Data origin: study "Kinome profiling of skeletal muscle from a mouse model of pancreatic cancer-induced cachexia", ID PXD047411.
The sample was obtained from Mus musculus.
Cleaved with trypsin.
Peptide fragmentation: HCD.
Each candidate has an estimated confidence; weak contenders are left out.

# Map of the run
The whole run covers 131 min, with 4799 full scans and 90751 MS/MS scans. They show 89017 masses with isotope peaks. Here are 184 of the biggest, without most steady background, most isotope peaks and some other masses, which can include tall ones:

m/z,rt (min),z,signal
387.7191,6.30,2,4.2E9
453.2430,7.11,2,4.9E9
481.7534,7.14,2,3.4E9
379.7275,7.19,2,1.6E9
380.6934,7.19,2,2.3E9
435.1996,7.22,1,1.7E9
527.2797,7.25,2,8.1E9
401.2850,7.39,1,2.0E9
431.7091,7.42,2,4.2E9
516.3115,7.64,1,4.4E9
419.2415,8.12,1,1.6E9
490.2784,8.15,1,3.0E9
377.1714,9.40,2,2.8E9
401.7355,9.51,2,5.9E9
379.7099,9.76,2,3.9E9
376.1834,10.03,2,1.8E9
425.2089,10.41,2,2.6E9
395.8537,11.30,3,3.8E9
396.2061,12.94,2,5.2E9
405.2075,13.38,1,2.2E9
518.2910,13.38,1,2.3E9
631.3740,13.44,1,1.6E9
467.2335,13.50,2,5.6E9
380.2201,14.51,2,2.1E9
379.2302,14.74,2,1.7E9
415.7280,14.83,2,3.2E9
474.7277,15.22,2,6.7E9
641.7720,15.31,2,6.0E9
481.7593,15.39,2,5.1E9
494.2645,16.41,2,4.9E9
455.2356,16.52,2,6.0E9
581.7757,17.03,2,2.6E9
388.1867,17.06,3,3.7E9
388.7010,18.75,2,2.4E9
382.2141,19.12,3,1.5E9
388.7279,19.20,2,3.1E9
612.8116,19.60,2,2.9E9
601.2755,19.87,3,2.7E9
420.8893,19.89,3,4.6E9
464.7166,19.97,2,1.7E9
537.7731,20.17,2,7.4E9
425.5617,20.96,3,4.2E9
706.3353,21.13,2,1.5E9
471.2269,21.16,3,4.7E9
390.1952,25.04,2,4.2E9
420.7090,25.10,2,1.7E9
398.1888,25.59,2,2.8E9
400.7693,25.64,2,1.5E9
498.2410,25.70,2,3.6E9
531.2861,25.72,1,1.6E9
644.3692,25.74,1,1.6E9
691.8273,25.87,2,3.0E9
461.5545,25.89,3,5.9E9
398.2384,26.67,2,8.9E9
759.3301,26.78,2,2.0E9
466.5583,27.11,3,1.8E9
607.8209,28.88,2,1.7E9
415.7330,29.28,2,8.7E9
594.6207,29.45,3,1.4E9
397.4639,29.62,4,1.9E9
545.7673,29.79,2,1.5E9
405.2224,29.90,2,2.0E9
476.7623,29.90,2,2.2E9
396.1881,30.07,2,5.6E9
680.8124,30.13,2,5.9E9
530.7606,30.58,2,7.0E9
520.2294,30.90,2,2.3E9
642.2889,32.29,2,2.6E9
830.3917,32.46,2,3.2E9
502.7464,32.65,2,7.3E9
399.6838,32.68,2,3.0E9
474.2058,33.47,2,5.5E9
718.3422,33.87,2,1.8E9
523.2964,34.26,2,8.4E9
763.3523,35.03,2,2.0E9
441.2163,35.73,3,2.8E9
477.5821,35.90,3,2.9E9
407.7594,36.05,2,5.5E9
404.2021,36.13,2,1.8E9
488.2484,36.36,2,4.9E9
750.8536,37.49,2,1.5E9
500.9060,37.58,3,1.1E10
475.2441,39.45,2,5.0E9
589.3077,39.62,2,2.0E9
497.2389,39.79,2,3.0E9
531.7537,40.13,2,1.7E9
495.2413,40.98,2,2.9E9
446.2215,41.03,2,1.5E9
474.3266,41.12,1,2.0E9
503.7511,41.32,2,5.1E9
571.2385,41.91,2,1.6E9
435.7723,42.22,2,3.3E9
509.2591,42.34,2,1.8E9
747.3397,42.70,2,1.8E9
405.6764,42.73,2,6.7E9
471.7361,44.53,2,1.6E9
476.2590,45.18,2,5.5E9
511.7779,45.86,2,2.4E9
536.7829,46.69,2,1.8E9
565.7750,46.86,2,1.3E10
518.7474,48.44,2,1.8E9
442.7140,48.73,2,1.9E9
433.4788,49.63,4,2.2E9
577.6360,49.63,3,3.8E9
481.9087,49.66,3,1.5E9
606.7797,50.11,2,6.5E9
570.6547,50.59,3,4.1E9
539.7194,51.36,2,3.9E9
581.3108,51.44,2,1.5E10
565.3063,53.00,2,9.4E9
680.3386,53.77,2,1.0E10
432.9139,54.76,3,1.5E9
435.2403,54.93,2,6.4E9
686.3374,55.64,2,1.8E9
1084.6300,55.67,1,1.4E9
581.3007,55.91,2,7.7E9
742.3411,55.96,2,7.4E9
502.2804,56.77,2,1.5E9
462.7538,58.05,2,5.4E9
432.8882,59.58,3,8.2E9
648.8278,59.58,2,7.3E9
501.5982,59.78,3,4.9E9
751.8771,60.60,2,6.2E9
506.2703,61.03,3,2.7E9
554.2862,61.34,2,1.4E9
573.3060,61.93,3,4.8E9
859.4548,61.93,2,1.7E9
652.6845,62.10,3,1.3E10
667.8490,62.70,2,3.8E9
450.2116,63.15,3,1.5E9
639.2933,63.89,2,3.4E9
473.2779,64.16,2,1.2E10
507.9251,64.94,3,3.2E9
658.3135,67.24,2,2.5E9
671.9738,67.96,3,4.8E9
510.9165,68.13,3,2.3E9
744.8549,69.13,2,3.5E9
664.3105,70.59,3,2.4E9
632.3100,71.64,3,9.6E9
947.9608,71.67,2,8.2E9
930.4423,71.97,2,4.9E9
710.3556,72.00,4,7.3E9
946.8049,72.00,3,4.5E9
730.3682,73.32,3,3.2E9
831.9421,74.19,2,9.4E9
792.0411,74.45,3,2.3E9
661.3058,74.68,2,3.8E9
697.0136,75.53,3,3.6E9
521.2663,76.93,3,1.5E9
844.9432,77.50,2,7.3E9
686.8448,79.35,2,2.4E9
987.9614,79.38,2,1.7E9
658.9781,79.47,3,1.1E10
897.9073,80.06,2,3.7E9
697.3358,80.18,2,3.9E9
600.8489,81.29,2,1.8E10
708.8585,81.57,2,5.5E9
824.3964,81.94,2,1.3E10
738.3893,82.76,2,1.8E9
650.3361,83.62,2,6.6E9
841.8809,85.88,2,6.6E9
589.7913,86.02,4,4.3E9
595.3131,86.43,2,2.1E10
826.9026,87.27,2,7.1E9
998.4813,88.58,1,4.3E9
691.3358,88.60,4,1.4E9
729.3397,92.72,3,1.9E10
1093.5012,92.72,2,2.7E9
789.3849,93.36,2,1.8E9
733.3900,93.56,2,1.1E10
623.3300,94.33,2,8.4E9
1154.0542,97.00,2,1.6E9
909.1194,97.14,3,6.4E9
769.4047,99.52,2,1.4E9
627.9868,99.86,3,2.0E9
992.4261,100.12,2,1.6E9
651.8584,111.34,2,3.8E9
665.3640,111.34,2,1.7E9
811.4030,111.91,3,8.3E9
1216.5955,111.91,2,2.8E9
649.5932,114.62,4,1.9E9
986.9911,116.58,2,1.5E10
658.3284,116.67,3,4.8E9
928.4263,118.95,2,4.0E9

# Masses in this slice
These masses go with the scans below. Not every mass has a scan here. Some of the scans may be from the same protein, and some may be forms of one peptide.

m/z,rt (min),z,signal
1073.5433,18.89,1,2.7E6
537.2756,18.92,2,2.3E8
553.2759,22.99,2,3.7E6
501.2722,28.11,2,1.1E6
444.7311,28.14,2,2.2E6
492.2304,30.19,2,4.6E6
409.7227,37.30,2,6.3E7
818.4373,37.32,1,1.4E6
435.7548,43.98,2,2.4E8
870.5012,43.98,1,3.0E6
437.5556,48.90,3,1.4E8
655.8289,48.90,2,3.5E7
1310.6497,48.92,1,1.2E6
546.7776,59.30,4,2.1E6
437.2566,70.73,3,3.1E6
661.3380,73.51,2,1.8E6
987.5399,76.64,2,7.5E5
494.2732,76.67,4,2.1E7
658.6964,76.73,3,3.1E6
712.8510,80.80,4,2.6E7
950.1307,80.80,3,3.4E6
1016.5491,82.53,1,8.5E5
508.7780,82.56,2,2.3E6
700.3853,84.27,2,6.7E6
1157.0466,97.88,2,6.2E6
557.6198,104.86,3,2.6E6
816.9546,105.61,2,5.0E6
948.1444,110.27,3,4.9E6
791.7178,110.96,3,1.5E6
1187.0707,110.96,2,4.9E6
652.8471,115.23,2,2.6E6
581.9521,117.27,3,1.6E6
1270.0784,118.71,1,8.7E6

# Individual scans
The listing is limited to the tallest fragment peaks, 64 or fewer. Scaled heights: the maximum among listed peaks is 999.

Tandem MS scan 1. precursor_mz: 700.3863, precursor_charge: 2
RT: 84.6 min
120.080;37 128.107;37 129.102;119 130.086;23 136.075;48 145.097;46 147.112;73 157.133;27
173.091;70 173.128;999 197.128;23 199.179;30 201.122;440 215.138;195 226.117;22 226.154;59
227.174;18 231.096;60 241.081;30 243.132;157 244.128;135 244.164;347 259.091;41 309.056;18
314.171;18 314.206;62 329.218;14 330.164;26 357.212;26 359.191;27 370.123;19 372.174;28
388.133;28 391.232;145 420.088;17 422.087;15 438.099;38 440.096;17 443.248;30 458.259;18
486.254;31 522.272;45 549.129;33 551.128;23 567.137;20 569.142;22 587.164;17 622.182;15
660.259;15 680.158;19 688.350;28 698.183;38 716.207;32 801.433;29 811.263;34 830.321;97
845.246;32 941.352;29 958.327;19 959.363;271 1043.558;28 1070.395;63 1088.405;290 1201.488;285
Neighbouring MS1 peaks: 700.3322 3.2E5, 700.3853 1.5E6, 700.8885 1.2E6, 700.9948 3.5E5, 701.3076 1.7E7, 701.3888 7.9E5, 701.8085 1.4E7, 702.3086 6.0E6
Candidate: TAAIEIITLDKPD, 90%
Protein: Titin (Ttn, A2ASS6)
Interpreted peaks:
- y2, 231.096
- y3, 359.191
- y6, 688.350
- y7, 801.433
- y9, 1043.558
- b2, 173.091
- b3, 244.128
- b4, 357.212
- b5, 486.254
- b3-H2O, 226.117
- a2, 145.097
- a4, 329.218
- a5, 458.259

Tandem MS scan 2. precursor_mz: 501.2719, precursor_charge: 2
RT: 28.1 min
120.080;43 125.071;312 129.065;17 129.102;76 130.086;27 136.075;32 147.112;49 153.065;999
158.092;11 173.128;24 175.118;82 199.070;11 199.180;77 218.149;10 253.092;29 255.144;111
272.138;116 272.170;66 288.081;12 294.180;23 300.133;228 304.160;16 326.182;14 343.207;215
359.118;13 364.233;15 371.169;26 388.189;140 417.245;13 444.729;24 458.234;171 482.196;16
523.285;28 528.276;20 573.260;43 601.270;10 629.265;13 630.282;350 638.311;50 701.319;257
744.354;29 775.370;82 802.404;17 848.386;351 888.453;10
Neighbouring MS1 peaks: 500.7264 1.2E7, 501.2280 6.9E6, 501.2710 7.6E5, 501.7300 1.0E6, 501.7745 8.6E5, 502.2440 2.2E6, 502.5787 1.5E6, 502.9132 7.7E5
Candidate: IIHDTQFK, 90%
Protein: Titin (Ttn, A2ASS6)
Interpreted peaks:
- y1, 147.112
- y2, 294.180
- y4, 523.285
- y5, 638.311
- y6, 775.370
- y6(2+), 388.189
- y7, 888.453
- y7(2+), 444.729
- b3, 364.233
- y1-H2O, 129.102
- y1-NH3, 130.086
- a2, 199.180
- imm. F, 120.080

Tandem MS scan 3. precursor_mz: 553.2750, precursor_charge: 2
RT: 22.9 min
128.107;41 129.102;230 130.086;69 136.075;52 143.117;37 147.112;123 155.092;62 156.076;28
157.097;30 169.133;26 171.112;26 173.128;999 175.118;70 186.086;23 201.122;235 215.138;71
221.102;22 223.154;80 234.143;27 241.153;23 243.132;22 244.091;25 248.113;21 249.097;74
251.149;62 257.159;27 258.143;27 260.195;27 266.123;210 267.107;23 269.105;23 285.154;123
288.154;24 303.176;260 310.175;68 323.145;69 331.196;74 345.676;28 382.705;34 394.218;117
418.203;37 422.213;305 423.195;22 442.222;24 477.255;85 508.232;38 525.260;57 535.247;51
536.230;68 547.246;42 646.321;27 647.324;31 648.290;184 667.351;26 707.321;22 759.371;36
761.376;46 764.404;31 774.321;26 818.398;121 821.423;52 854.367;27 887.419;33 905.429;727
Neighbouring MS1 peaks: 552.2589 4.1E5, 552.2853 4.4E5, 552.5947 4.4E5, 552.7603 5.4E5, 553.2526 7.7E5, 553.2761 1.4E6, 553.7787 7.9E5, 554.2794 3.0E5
Candidate: TVSGLTEDQR, 99%
Protein: Titin (Ttn, A2ASS6)
Interpreted peaks:
- y1, 175.118
- y2, 303.176
- y3, 418.203
- y4, 547.246
- y5, 648.290
- y6, 761.376
- y7, 818.398
- y8, 905.429
- b2, 201.122
- b3, 288.154
- y8-H2O, 887.419
- a2, 173.128
- internal GL-CO, 143.117
- internal GL, 171.112
- internal LT, 215.138
- internal DQ, 244.091
- internal SGL, 258.143

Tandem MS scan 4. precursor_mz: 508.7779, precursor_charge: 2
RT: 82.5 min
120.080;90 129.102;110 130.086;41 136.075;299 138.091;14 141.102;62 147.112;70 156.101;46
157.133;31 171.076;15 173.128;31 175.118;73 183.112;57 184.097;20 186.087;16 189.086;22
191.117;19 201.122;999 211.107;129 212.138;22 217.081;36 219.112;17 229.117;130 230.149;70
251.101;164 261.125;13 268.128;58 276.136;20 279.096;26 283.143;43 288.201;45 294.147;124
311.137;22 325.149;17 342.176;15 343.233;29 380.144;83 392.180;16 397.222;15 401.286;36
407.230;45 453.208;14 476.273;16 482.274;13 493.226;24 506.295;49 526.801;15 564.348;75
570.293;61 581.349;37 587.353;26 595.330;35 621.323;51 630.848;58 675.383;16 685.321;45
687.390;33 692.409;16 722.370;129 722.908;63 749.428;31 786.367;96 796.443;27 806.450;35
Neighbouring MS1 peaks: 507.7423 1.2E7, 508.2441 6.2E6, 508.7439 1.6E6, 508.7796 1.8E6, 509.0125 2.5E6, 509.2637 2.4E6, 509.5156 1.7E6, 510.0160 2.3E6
Candidate: ID[-18.0106]GGQYILR, 85%
Protein: Titin (Ttn, A2ASS6)
Interpreted peaks:
- y1, 175.118
- y2, 288.201
- y3, 401.286
- y4, 564.348
- y5, 692.409
- y6, 749.428
- y7, 806.450
- b2, 211.107
- b3, 268.128
- b4, 325.149
- b5, 453.208
- y5-NH3, 675.383
- a2, 183.112
- imm. Y, 136.075

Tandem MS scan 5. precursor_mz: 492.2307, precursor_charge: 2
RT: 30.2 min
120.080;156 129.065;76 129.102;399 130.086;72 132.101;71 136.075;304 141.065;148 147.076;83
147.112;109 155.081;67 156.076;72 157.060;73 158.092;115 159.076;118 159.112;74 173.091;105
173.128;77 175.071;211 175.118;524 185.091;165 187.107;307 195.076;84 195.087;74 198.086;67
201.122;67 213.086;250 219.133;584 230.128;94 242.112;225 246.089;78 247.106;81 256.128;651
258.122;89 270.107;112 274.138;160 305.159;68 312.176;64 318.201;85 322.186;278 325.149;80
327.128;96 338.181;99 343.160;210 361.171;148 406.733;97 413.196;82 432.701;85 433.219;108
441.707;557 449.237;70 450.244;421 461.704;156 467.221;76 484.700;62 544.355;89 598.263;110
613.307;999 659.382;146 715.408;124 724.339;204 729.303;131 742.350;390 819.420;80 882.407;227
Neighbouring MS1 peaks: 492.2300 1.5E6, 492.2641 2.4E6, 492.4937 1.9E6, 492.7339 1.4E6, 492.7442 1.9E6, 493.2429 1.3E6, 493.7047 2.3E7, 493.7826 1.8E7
Candidate: TGT[-18.0106]EYQFR, 80%; or TGTE[-18.0106]YQFR, 10%
Localization is not certain.
Protein: Titin (Ttn, A2ASS6)
Interpreted peaks under the best match:
- y1, 175.118
- y2, 322.186
- y3, 450.244
- y4, 613.307
- y5, 742.350
- y6(2+), 413.196
- y7, 882.407
- y7(2+), 441.707
- b2, 159.076
- b3, 242.112
- y1-NH3, 158.092
- y2-NH3, 305.159
- y3-NH3, 433.219
- y5-H2O, 724.339
- y7-H2O(2+), 432.701
- b2-H2O, 141.065
- internal T[-18.0106]E-CO, 185.091
- internal T[-18.0106]E-H2O, 195.076
- internal T[-18.0106]E, 213.086
- internal GT[-18.0106]E, 270.107
- imm. F, 120.080
- imm. Y, 136.075

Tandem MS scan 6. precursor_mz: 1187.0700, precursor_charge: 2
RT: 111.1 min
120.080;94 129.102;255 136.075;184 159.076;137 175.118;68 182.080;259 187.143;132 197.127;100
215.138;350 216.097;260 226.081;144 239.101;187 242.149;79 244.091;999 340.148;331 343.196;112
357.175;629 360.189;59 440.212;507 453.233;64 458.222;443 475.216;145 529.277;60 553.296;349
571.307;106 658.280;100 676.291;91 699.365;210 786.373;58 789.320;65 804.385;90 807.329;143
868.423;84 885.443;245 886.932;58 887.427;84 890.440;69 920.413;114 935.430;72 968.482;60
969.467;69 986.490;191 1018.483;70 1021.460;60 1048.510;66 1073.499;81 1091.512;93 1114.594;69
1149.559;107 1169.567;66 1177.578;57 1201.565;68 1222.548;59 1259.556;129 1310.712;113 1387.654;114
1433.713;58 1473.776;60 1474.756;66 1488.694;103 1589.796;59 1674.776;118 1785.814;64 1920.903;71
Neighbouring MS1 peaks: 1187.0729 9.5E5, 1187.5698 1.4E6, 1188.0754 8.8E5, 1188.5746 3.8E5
Candidate: NEITLQWTKPVYDGGSMITGY, 99%
Protein: Titin (Ttn, A2ASS6)
Interpreted peaks:
- y1, 182.080
- y2, 239.101
- y3, 340.148
- y4, 453.233
- y12, 1259.556
- y13, 1387.654
- y14, 1488.694
- y15, 1674.776
- b2, 244.091
- b3, 357.175
- b4, 458.222
- b5, 571.307
- b6, 699.365
- b7, 885.443
- b8, 986.490
- b9, 1114.594
- b11, 1310.712
- b12, 1473.776
- b17, 1920.903
- y16-NH3, 1785.814
- b2-H2O, 226.081
- b4-H2O, 440.212
- b5-H2O, 553.296
- b7-NH3, 868.423
- b8-H2O, 968.482
- b8-NH3, 969.467
- b16-NH3(2+), 886.932
- a2, 216.097
- internal TG, 159.076
- internal IT-CO, 187.143
- internal PV, 197.127
- internal IT, 215.138
- internal LQ, 242.149
- internal TLQ, 343.196
- internal PVY, 360.189
- internal PVYD, 475.216
- internal TLQW, 529.277
- imm. Y, 136.075
- b16-NH3(2+)+i, 887.427

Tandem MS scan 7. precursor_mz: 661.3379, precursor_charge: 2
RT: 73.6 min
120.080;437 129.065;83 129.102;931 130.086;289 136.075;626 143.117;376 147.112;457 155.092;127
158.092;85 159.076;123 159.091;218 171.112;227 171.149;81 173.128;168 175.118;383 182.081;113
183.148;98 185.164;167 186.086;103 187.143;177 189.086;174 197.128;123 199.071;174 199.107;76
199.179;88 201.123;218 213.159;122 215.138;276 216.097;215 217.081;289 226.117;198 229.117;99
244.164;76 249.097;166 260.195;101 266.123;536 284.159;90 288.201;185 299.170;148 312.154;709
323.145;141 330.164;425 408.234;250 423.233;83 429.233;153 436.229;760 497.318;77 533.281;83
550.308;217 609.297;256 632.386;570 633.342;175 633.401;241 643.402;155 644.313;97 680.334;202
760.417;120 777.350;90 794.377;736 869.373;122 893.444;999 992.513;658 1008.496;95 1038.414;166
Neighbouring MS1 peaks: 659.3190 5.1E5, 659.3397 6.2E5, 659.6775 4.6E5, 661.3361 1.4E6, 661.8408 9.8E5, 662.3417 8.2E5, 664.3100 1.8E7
Candidate: DTIVVNAGETFR, 99%
Protein: Titin (Ttn, A2ASS6)
Interpreted peaks:
- y1, 175.118
- y3, 423.233
- y5, 609.297
- y6, 680.334
- y7, 794.377
- y8, 893.444
- y9, 992.513
- b2, 217.081
- b3, 330.164
- b4, 429.233
- y1-NH3, 158.092
- y7-NH3, 777.350
- b2-H2O, 199.071
- b3-H2O, 312.154
- a2, 189.086
- imm. F, 120.080

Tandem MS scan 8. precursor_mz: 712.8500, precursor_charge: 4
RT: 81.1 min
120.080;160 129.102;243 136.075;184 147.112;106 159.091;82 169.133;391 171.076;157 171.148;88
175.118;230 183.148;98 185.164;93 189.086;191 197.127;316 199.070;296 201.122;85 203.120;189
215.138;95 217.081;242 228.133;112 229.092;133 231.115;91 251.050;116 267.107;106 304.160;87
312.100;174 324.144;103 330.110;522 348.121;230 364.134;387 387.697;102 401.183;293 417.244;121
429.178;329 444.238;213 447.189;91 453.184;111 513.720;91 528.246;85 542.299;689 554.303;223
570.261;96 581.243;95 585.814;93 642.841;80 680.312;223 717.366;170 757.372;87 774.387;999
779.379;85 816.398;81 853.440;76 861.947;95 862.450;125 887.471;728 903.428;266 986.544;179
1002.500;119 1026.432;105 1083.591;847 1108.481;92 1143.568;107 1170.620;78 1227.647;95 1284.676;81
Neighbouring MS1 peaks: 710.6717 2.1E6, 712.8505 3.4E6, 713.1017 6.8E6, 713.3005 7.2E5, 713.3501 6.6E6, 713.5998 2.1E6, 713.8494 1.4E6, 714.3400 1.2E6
Candidate: ESMVVQWHEPINNGGSPVIGYHLER, 99%
Protein: Titin (Ttn, A2ASS6)
Interpreted peaks:
- y1, 175.118
- y2, 304.160
- y3, 417.244
- y4, 554.303
- y5, 717.366
- y6, 774.387
- y6(2+), 387.697
- y7, 887.471
- y7(2+), 444.238
- y8, 986.544
- y9, 1083.591
- y9(2+), 542.299
- y10, 1170.620
- y10(2+), 585.814
- y11, 1227.647
- y12, 1284.676
- y12(2+), 642.841
- y16(2+), 861.947
- b2, 217.081
- b3, 348.121
- b4, 447.189
- y16-NH3(2+), 853.440
- b2-H2O, 199.070
- b3-H2O, 330.110
- b4-H2O, 429.178
- b5-H2O, 528.246
- b9-H2O, 1108.481
- a2, 189.086
- internal PV-CO, 169.133
- internal PV, 197.127
- internal MV-CO, 203.120
- internal VQ, 228.133
- internal NN, 229.092
- internal MV, 231.115
- internal HE, 267.107
- internal WH, 324.144
- internal WHE, 453.184
- internal QWHE, 581.243
- imm. Y, 136.075
- imm. W, 159.091
- y16(2+)+i, 862.450

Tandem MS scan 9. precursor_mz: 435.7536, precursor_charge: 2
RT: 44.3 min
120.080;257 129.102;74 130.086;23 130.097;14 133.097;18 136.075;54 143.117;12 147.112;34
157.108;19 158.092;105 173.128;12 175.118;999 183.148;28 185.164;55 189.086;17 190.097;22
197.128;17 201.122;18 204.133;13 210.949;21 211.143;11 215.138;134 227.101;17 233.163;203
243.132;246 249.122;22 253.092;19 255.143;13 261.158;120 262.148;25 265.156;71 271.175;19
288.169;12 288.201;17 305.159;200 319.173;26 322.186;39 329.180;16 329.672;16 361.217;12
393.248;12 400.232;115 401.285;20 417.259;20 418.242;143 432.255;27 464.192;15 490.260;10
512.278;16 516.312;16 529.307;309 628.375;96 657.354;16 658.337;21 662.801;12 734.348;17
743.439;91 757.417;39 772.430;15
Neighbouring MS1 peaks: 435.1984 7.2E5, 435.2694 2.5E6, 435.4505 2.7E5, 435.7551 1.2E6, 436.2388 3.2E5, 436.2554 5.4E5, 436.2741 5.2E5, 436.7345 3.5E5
Candidate: IEVPISGR, 99%
Protein: Titin (Ttn, A2ASS6)
Interpreted peaks:
- y1, 175.118
- y3, 319.173
- y4, 432.255
- y5, 529.307
- y5(2+), 265.156
- y6, 628.375
- y7, 757.417
- b2, 243.132
- y1-H2O, 157.108
- y1-NH3, 158.092
- y5-NH3, 512.278
- a2, 215.138
- internal IS-CO, 173.128
- internal PI-CO, 183.148
- internal VP, 197.128
- internal IS, 201.122
- internal PI, 211.143

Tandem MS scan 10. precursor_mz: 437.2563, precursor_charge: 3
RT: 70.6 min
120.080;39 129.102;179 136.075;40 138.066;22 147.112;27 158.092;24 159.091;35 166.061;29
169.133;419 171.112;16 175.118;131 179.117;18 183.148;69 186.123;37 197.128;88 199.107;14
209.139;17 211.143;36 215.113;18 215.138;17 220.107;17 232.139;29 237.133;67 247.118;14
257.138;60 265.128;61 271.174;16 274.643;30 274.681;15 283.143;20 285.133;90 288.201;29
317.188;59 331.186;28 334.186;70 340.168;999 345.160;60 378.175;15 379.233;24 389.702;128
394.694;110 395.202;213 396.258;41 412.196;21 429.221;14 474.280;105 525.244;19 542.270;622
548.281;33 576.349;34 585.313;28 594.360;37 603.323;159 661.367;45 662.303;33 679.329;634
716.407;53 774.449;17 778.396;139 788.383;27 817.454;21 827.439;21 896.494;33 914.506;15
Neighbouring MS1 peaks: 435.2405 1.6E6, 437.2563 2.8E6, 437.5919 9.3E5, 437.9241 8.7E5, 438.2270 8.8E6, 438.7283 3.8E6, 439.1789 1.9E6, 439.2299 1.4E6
Candidate: GKPLPTIEWLR, 90%
Protein: Titin (Ttn, A2ASS6)
Interpreted peaks:
- y1, 175.118
- y2, 288.201
- y3, 474.280
- y4, 603.323
- y5, 716.407
- y6, 817.454
- y7, 914.506
- b2, 186.123
- b4, 396.258
- b6, 594.360
- y1-NH3, 158.092
- y2-NH3, 271.174
- y4-H2O, 585.313
- y7-H2O, 896.494
- b4-NH3, 379.233
- b6-H2O, 576.349
- imm. W, 159.091

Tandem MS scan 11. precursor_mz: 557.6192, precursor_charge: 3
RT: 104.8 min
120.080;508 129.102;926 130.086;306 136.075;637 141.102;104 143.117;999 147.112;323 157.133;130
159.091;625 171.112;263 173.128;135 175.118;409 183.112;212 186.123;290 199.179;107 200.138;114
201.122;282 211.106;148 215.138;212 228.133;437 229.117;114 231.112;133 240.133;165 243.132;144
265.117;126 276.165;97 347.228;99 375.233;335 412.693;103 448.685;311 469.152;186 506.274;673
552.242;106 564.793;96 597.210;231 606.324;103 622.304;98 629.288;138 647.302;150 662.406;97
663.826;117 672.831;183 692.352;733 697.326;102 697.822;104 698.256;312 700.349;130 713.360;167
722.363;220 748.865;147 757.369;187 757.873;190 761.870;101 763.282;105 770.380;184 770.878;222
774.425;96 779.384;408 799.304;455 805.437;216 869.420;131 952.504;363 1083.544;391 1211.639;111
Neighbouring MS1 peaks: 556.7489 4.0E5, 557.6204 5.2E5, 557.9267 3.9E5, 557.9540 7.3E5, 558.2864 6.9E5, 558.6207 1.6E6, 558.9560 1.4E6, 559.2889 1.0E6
Candidate: INVTDSLDLTTLSIK + a calcium ion in place of two protons (+37.947 Da) (site open), 90%
Protein: Titin (Ttn, A2ASS6)
Interpreted peaks:
- y1, 147.112
- y3, 347.228
- y6, 662.406
- y10(2+), 564.793
- y11(2+), 622.304
- y12(2+), 672.831
- y13(2+), 722.363
- y14(2+), 779.384
- b2, 228.133
- y1-H2O, 129.102
- y1-NH3, 130.086
- y12-H2O(2+), 663.826
- y13-H2O(2+), 713.360
- y14-H2O(2+), 770.380
- y14-NH3(2+), 770.878
- b2-NH3, 211.106
- a2, 200.138

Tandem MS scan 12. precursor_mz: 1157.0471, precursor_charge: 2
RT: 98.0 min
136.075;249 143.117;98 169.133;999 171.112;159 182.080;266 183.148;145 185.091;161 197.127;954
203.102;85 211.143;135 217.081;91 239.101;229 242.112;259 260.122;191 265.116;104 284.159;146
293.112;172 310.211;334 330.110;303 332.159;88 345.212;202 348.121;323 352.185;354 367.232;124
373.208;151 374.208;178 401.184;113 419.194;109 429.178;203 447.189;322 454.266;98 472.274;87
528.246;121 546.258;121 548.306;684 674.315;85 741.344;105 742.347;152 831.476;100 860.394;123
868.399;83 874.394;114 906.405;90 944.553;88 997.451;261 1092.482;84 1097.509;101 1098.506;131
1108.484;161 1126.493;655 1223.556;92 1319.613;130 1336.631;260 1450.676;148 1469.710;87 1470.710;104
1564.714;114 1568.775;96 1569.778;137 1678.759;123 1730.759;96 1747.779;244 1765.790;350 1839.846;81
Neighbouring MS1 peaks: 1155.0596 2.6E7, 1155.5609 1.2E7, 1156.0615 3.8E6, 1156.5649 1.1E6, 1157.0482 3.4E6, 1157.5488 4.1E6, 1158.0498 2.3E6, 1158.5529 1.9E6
Relative to scan 8, this peptide measures about 535.29 Da lighter. The peaks in common include scan 8's b2, b3 and b4. Moved by the same mass: scan 8's y5 to 182.080 (y1 here), y6 to 239.101 (y2 here), y7 to 352.185 (y3 here), y9 to 548.306 (y5 here).
Candidate: ESMVVQWHEPINNGGSPVIGY, 99%
Protein: Titin (Ttn, A2ASS6)
Interpreted peaks:
- y1, 182.080
- y2, 239.101
- y3, 352.185
- y5, 548.306
- b2, 217.081
- b3, 348.121
- b4, 447.189
- b5, 546.258
- b6, 674.315
- b7, 860.394
- b8, 997.451
- b9, 1126.493
- b10, 1223.556
- b11, 1336.631
- b12, 1450.676
- b13, 1564.714
- b15, 1678.759
- b16, 1765.790
- b3-H2O, 330.110
- b4-H2O, 429.178
- b5-H2O, 528.246
- b9-H2O, 1108.484
- b11-NH3, 1319.613
- b16-H2O, 1747.779
- b16-H2O(2+), 874.394
- a4, 419.194
- a9, 1098.506
- internal IG-CO, 143.117
- internal PV-CO, 169.133
- internal IG, 171.112
- internal PI-CO, 183.148
- internal SP, 185.091
- internal PV, 197.127
- internal PI, 211.143
- internal GSP, 242.112
- internal SPV, 284.159
- internal PVI, 310.211
- internal PVIG, 367.232
- imm. Y, 136.075

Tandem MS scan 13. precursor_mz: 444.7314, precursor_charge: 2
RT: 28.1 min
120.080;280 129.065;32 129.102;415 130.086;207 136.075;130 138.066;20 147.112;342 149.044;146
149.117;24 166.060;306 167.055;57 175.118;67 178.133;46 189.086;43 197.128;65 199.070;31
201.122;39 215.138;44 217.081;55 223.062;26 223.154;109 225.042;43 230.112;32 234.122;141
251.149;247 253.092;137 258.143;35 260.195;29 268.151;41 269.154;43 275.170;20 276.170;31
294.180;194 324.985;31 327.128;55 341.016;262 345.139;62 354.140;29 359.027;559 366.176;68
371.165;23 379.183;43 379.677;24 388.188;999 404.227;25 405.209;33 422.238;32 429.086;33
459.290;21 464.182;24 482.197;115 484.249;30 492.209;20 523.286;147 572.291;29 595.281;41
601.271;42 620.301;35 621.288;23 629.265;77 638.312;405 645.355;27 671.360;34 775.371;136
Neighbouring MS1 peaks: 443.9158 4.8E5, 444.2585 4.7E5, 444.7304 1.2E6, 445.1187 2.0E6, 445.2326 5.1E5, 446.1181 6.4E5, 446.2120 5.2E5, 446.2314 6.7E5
Relative to scan 2, this peptide measures about 113.08 Da lighter. The two peak together, so the shorter may have broken off the longer in the ion source. The peaks in common include scan 2's y1, y2, y4, y5, y6 and y6(2+). Shifted by that mass: that scan's b3 to 251.149 (b2 here).
Candidate: IHDTQFK, 99%
Protein: Titin (Ttn, A2ASS6)
Interpreted peaks:
- y1, 147.112
- y2, 294.180
- y3, 422.238
- y4, 523.286
- y5, 638.312
- y6, 775.371
- y6(2+), 388.188
- b2, 251.149
- b3, 366.176
- b5, 595.281
- y1-H2O, 129.102
- y1-NH3, 130.086
- y2-H2O, 276.170
- y3-H2O, 404.227
- y3-NH3, 405.209
- y5-H2O, 620.301
- y5-NH3, 621.288
- y6-H2O(2+), 379.183
- y6-NH3(2+), 379.677
- a2, 223.154
- internal DT-CO, 189.086
- internal DT-H2O, 199.070
- internal DT, 217.081
- internal TQ, 230.112
- internal HD, 253.092
- internal DTQ-H2O, 327.128
- internal DTQ, 345.139
- internal HDT, 354.140
- internal HDTQ, 482.197
- internal DTQF, 492.209
- imm. F, 120.080

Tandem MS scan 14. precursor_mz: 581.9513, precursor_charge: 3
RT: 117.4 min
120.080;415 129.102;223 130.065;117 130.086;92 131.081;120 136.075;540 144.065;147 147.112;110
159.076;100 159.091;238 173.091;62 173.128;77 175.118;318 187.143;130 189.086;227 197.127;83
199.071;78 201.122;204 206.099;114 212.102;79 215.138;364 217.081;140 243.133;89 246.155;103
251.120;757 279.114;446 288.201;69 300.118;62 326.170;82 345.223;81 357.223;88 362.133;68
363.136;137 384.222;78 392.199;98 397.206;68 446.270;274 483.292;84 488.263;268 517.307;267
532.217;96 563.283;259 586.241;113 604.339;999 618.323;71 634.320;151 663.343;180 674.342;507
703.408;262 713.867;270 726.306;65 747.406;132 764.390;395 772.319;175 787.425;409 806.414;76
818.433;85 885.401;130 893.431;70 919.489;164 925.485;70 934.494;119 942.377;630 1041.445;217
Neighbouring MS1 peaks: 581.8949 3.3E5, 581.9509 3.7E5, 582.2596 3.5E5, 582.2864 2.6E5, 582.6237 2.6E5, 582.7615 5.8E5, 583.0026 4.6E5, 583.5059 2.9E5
Candidate: DTTTTVWDVVSATVAR + a sodium ion in place of a proton (+21.982 Da) (site open), 90%
Protein: Titin (Ttn, A2ASS6)
Interpreted peaks:
- y1, 175.118
- y2, 246.155
- y3, 345.223
- y4, 446.270
- y5, 517.307
- y6, 604.339
- y7, 703.408
- y10(2+), 563.283
- y12(2+), 663.343
- y13(2+), 713.867
- y14(2+), 764.390
- b2, 217.081
- b8, 942.377
- b9, 1041.445
- b2-H2O, 199.071
- b3-H2O, 300.118
- a2, 189.086
- imm. W, 159.091

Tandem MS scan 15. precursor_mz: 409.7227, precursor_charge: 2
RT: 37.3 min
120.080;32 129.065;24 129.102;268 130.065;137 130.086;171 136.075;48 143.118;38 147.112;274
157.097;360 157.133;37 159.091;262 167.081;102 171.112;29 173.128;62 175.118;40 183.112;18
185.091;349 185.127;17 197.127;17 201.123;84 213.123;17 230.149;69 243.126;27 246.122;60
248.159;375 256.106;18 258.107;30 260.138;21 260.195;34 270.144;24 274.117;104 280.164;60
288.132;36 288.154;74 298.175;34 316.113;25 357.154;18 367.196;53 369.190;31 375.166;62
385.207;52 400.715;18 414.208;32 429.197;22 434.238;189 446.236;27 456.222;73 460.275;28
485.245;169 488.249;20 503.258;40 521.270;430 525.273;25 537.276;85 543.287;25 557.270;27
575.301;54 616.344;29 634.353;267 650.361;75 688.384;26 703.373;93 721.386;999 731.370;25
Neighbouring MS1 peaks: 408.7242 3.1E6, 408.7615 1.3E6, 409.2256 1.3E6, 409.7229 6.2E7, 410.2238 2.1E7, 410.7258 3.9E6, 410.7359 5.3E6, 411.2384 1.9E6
Candidate: PSISWTK, 99%
Protein: Titin (Ttn, A2ASS6)
Interpreted peaks:
- y1, 147.112
- y2, 248.159
- y3, 434.238
- y4, 521.270
- y5, 634.353
- y6, 721.386
- b2, 185.091
- b3, 298.175
- b4, 385.207
- y1-H2O, 129.102
- y1-NH3, 130.086
- y2-H2O, 230.149
- y4-H2O, 503.258
- y5-H2O, 616.344
- y6-H2O, 703.373
- b2-H2O, 167.081
- b3-H2O, 280.164
- b4-H2O, 367.196
- a2, 157.097
- p-H2O(2+), 400.715
- internal SI-CO, 173.128
- internal SI-H2O, 183.112
- internal SI, 201.123
- internal SW-CO, 246.122
- internal SW-H2O, 256.106
- internal WT-CO, 260.138
- internal SIS-H2O, 270.144
- internal SW, 274.117
- internal WT, 288.132
- internal SIS, 288.154
- internal SWT-H2O, 357.154
- internal SWT, 375.166
- internal ISWT, 488.249
- imm. W, 159.091

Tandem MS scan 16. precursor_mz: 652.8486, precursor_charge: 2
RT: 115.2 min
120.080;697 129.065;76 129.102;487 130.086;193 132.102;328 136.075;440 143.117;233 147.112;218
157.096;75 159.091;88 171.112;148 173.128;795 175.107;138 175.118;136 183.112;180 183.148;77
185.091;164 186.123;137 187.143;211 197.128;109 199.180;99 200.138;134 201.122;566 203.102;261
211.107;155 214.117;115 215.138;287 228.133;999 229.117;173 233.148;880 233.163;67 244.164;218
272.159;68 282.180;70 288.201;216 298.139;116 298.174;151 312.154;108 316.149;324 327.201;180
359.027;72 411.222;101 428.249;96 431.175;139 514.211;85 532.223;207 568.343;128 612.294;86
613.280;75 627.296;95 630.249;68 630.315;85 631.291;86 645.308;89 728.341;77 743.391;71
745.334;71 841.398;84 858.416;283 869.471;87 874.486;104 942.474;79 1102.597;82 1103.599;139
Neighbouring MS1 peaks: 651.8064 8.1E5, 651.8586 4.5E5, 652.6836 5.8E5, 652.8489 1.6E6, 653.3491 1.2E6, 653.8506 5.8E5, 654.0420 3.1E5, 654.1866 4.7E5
Candidate: INVTDSLDLTTL, 99%
Protein: Titin (Ttn, A2ASS6)
Interpreted peaks:
- y1, 132.102
- y2, 233.148
- b2, 228.133
- b3, 327.201
- b4, 428.249
- b7, 743.391
- b8, 858.416
- y2-H2O, 215.138
- b2-NH3, 211.107
- b4-NH3, 411.222
- b6-H2O, 612.294
- b6-NH3, 613.280
- b8-NH3, 841.398
- a2, 200.138
- internal VTD-H2O, 298.139
- internal VTD, 316.149
- internal DSLD, 431.175

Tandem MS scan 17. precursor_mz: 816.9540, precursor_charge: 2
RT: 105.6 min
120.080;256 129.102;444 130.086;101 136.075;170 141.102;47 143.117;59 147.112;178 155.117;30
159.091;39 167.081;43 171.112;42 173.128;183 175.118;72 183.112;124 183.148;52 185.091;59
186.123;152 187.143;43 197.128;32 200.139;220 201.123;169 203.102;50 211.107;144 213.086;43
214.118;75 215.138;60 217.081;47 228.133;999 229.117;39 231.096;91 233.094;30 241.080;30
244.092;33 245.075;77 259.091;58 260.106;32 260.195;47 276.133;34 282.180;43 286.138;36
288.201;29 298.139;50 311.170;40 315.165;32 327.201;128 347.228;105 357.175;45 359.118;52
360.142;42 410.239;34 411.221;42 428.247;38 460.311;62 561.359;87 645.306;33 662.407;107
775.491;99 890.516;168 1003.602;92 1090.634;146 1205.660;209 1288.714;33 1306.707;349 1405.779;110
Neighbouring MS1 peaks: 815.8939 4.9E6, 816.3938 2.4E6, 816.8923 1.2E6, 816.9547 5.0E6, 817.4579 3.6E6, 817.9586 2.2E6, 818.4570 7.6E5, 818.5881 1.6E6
Relative to scan 11, this peptide measures about 37.94 Da lighter. Recurring here: scan 11's b2, y1, y3 and y6.
Candidate: INVTDSLDLTTLSIK, 99%
Protein: Titin (Ttn, A2ASS6)
Interpreted peaks:
- y1, 147.112
- y2, 260.195
- y3, 347.228
- y4, 460.311
- y5, 561.359
- y6, 662.407
- y7, 775.491
- y8, 890.516
- y9, 1003.602
- y10, 1090.634
- y11, 1205.660
- y12, 1306.707
- y13, 1405.779
- b2, 228.133
- b3, 327.201
- b4, 428.247
- y1-H2O, 129.102
- y1-NH3, 130.086
- b2-NH3, 211.107
- b4-H2O, 410.239
- b4-NH3, 411.221
- a2, 200.139
- internal VT-CO, 173.128
- internal VT-H2O, 183.112
- internal TT-H2O, 185.091
- internal NV-CO, 186.123
- internal LT-CO, 187.143
- internal LT-H2O, 197.128
- internal VT, 201.123
- internal TT, 203.102
- internal NV, 214.118
- internal LT, 215.138
- internal TD, 217.081
- internal LD, 229.117
- internal NVT, 315.165

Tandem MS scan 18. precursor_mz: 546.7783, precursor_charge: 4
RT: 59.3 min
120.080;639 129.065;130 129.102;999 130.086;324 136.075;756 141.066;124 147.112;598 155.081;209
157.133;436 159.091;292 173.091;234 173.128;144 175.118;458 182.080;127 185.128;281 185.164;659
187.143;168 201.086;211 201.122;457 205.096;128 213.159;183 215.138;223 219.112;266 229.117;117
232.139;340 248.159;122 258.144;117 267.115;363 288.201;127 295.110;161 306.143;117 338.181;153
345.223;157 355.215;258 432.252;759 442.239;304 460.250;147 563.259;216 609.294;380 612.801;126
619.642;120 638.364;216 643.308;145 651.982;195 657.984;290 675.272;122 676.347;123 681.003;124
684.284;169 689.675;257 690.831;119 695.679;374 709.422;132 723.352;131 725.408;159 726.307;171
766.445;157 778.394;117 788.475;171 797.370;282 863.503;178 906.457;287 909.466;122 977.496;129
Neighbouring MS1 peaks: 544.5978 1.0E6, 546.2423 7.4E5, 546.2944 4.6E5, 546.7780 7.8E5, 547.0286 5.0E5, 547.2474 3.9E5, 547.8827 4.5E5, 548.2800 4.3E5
Candidate: VLDRPGPPEGPVQVTGVTAEK, carrying a calcium ion in place of two protons (+37.947 Da) at an undetermined site, 40%
Protein: Titin (Ttn, A2ASS6), if the peptide is right
Interpreted peaks:
- y1, 147.112
- y18(3+), 619.642
- y19(3+), 657.984
- y20(3+), 695.679
- b2, 213.159
- b6, 638.364
- b13(2+), 690.831
- y1-H2O, 129.102
- y1-NH3, 130.086
- y2-H2O, 258.144
- a2, 185.164

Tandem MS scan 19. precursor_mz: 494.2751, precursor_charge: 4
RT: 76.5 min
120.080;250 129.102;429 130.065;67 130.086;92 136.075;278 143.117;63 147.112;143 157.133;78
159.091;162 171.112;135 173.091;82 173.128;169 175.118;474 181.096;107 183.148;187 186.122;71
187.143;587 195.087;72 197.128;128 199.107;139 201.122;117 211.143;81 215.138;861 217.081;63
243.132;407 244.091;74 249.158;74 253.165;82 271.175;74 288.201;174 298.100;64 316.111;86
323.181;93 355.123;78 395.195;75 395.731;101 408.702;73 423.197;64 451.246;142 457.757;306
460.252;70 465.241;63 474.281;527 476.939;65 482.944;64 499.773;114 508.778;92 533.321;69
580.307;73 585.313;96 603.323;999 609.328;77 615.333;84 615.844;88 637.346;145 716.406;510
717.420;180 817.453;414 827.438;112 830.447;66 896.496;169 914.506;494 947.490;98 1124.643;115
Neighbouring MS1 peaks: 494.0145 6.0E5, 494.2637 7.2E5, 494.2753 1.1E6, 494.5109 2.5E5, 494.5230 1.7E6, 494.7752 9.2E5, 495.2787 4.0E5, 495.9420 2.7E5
Compared with scan 10, this peptide measures about 664.32 Da heavier. Recurring here: scan 10's y1, y2, y3, y4, y5, y6 and y7.
Candidate: LEADVHGKPLPTIEWLR, 99%
Protein: Titin (Ttn, A2ASS6)
Interpreted peaks:
- y1, 175.118
- y2, 288.201
- y3, 474.281
- y4, 603.323
- y5, 716.406
- y6, 817.453
- y7, 914.506
- y7(2+), 457.757
- y9, 1124.643
- y12(3+), 482.944
- b2, 243.132
- b9, 947.490
- y2-NH3, 271.175
- y4-H2O, 585.313
- y7-H2O, 896.496
- b9-H2O(2+), 465.241
- a2, 215.138
- internal PT-CO, 171.112
- internal PT-H2O, 181.096
- internal PL-CO, 183.148
- internal GK, 186.122
- internal HG, 195.087
- internal PT, 199.107
- internal PL, 211.143
- internal EAD-H2O, 298.100
- internal EAD, 316.111
- internal HGK, 323.181
- internal ADVH, 423.197
- imm. W, 159.091

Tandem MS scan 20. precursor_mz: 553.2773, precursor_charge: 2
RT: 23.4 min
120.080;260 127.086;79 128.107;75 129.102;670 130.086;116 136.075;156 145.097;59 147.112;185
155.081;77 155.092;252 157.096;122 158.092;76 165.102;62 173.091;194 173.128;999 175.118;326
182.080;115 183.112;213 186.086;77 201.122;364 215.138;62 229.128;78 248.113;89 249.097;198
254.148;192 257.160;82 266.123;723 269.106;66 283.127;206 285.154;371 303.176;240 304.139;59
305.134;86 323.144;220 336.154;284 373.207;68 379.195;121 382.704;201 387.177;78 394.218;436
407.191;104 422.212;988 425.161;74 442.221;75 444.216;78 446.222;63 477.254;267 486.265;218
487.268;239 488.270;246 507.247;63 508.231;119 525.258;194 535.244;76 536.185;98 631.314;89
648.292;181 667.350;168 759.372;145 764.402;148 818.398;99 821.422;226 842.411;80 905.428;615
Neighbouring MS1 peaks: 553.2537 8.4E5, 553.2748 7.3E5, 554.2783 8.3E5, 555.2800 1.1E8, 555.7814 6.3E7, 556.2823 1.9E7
Same precursor as scan 3. Shared peaks include scan 3's b2, y1, y2, y5, y7 and y8.
Candidate: TVSGLTEDQR, 99%
Protein: Titin (Ttn, A2ASS6)
Interpreted peaks:
- y1, 175.118
- y2, 303.176
- y5, 648.292
- y7, 818.398
- y8, 905.428
- b2, 201.122
- y1-NH3, 158.092
- y8-H2O(2+), 444.216
- b2-H2O, 183.112
- a2, 173.128

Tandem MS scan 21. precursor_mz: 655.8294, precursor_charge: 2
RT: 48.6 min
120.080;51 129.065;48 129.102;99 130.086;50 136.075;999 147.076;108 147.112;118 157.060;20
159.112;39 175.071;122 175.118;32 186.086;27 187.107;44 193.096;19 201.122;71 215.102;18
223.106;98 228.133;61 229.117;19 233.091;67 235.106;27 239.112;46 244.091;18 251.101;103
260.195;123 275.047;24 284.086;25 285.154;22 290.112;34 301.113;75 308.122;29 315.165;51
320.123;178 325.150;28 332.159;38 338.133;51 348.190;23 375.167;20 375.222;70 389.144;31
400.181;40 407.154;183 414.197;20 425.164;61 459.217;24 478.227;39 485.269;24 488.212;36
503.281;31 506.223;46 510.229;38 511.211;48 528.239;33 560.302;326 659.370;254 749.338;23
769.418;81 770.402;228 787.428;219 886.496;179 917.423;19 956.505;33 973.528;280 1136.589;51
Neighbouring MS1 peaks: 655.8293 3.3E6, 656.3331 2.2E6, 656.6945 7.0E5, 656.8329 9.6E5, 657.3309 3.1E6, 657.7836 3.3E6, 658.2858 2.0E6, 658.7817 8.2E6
Candidate: SSYSVQVGQDLK, 99%
Protein: Titin (Ttn, A2ASS6)
Interpreted peaks:
- y1, 147.112
- y2, 260.195
- y3, 375.222
- y4, 503.281
- y5, 560.302
- y6, 659.370
- y7, 787.428
- y8, 886.496
- y9, 973.528
- y10, 1136.589
- b2, 175.071
- b3, 338.133
- b4, 425.164
- y1-H2O, 129.102
- y1-NH3, 130.086
- y4-H2O, 485.269
- y7-H2O, 769.418
- y7-NH3, 770.402
- y9-NH3, 956.505
- b2-H2O, 157.060
- b3-H2O, 320.123
- b4-H2O, 407.154
- b5-H2O, 506.223
- a2, 147.076
- internal SV-CO, 159.112
- internal GQ, 186.086
- internal SV, 187.107
- internal DL-CO, 201.122
- internal SY-CO, 223.106
- internal VQ, 228.133
- internal DL, 229.117
- internal SY-H2O, 233.091
- internal QD, 244.091
- internal SY, 251.101
- internal QVG, 285.154
- internal GQD, 301.113
- internal SVQ, 315.165
- internal VGQD, 400.181
- internal GQDL, 414.197
- internal YSVQ, 478.227
- imm. Y, 136.075

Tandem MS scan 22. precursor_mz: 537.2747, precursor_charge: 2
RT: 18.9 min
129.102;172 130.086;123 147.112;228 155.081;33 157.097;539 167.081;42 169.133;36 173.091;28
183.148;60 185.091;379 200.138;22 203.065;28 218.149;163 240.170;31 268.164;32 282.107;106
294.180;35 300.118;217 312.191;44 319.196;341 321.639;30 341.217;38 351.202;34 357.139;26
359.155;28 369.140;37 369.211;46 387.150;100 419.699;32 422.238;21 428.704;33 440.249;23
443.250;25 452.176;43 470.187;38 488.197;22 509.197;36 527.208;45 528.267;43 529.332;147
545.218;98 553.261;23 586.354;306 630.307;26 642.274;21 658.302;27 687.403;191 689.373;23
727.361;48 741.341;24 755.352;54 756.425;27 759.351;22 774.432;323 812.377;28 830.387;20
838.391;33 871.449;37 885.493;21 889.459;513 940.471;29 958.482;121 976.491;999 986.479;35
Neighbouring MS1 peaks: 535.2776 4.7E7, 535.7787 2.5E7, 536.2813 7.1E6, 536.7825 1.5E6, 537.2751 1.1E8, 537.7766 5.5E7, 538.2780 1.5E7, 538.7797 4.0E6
Candidate: PSDSTGPITAK, 99%
Protein: Titin (Ttn, A2ASS6)
Interpreted peaks:
- y1, 147.112
- y2, 218.149
- y3, 319.196
- y5, 529.332
- y6, 586.354
- y7, 687.403
- y8, 774.432
- y9, 889.459
- y10, 976.491
- b2, 185.091
- b3, 300.118
- b4, 387.150
- b5, 488.197
- b6, 545.218
- b7, 642.274
- b8, 755.352
- y1-H2O, 129.102
- y1-NH3, 130.086
- y2-H2O, 200.138
- y8-H2O, 756.425
- y9-H2O, 871.449
- y10-H2O, 958.482
- b2-H2O, 167.081
- b3-H2O, 282.107
- b4-H2O, 369.140
- b5-H2O, 470.187
- b6-H2O, 527.208
- b9-H2O, 838.391
- a2, 157.097
- a4, 359.155
- a8, 727.361
- p-H2O(2+), 528.267
- internal GP, 155.081
- internal TA, 173.091
- internal SD, 203.065
- internal GPI, 268.164
- internal PIT-H2O, 294.180
- internal PIT, 312.191
- internal TGPI, 369.211

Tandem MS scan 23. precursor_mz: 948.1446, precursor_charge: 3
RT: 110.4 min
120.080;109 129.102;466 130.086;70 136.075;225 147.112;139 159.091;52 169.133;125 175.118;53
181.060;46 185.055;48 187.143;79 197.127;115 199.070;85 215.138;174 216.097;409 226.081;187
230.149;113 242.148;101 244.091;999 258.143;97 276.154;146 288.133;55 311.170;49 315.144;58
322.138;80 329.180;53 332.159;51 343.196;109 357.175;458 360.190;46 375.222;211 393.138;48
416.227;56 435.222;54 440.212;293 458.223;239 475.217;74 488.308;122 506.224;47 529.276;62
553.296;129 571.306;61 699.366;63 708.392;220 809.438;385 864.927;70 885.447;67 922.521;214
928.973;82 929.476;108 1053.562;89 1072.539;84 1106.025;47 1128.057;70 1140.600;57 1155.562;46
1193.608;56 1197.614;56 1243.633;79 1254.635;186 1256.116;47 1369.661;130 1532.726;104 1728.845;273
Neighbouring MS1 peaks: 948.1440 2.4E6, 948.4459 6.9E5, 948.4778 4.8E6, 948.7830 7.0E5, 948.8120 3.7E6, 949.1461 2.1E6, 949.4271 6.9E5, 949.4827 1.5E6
Relative to scan 6, the neutral mass is about 469.29 Da heavier. Recurring here: scan 6's b2, b3, b4, b5, b6 and b7. Shifted by that mass: that scan's y2 to 708.392 (y6 here), y3 to 809.438 (y7 here), y4 to 922.521 (y8 here), y12 to 1728.845 (y16 here).
Candidate: NEITLQWTKPVYDGGSMITGYIVEK, 99%
Protein: Titin (Ttn, A2ASS6)
Interpreted peaks:
- y1, 147.112
- y2, 276.154
- y3, 375.222
- y4, 488.308
- y6, 708.392
- y7, 809.438
- y8, 922.521
- y9, 1053.562
- y10, 1140.600
- y11, 1197.614
- y12, 1254.635
- y13, 1369.661
- y14, 1532.726
- y16, 1728.845
- y16(2+), 864.927
- y17(2+), 928.973
- y19(2+), 1072.539
- y22(2+), 1243.633
- b2, 244.091
- b3, 357.175
- b4, 458.223
- b5, 571.306
- b6, 699.366
- b7, 885.447
- y1-H2O, 129.102
- y1-NH3, 130.086
- y2-H2O, 258.143
- y20-NH3(2+), 1128.057
- b2-H2O, 226.081
- b4-H2O, 440.212
- b5-H2O, 553.296
- a2, 216.097
- a3, 329.180
- internal PV-CO, 169.133
- internal IT-CO, 187.143
- internal PV, 197.127
- internal IT, 215.138
- internal TK, 230.149
- internal LQ, 242.148
- internal WT, 288.133
- internal QW, 315.144
- internal TGY, 322.138
- internal TLQ, 343.196
- internal PVY, 360.190
- internal YDGG, 393.138
- internal WTK, 416.227
- internal ITGY, 435.222
- internal PVYD, 475.217
- internal TLQW, 529.276
- imm. Y, 136.075
- imm. W, 159.091
- y17(2+)+i, 929.476

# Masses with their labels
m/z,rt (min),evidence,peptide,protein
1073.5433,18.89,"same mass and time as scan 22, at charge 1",PSDSTGPITAK,Ttn
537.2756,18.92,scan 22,PSDSTGPITAK,Ttn
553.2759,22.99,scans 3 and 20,TVSGLTEDQR,Ttn
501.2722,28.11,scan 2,IIHDTQFK,Ttn
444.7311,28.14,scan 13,IHDTQFK,Ttn
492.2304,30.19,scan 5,TGT[-18.0106]EYQFR (site uncertain),Ttn
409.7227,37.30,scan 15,PSISWTK,Ttn
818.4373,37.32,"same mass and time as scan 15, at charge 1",PSISWTK,Ttn
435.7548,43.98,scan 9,IEVPISGR,Ttn
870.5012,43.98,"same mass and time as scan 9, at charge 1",IEVPISGR,Ttn
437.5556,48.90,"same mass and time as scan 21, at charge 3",SSYSVQVGQDLK,Ttn
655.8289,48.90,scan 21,SSYSVQVGQDLK,Ttn
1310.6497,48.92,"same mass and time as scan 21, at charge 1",SSYSVQVGQDLK,Ttn
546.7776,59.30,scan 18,VLDRPGPPEGPVQVTGVTAEK + a calcium ion in place of two protons (+37.947 Da) (site open) (only a guess),"Ttn, if the peptide is right"
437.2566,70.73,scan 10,GKPLPTIEWLR,Ttn
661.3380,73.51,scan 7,DTIVVNAGETFR,Ttn
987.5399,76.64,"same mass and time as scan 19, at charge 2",LEADVHGKPLPTIEWLR,Ttn
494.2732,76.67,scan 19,LEADVHGKPLPTIEWLR,Ttn
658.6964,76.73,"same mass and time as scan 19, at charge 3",LEADVHGKPLPTIEWLR,Ttn
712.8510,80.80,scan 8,ESMVVQWHEPINNGGSPVIGYHLER,Ttn
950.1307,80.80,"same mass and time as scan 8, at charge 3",ESMVVQWHEPINNGGSPVIGYHLER,Ttn
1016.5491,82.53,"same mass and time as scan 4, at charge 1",ID[-18.0106]GGQYILR,Ttn
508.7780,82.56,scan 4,ID[-18.0106]GGQYILR,Ttn
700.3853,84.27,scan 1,TAAIEIITLDKPD,Ttn
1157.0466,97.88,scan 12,ESMVVQWHEPINNGGSPVIGY,Ttn
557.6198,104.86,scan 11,"INVTDSLDLTTLSIK, carrying a calcium ion in place of two protons (+37.947 Da) at an undetermined site",Ttn
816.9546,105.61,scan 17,INVTDSLDLTTLSIK,Ttn
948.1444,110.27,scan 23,NEITLQWTKPVYDGGSMITGYIVEK,Ttn
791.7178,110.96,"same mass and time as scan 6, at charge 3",NEITLQWTKPVYDGGSMITGY,Ttn
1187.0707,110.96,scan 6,NEITLQWTKPVYDGGSMITGY,Ttn
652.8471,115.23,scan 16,INVTDSLDLTTL,Ttn
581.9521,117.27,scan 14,DTTTTVWDVVSATVAR with a sodium ion in place of a proton (+21.982 Da); the site is not settled,Ttn
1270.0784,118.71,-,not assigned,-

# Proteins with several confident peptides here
- Scans 1, 2, 3, 4, 5, 6, 7, 8, 9, 10, 11, 12, 13, 14, 15, 16, 17, 19, 20, 21, 22 and 23: 20 peptides of Titin (Ttn, A2ASS6). These scans cover residues 25026-25045, 25048-25054, 25065-25079, 25101-25113, 25153-25168, 25178-25185, 25226-25250, 25265-25272, 25324-25348, 25370-25379, 25396-25406, 25422-25450 and 25480-25488 of its 35213 residues. Scan 18 may belong here too.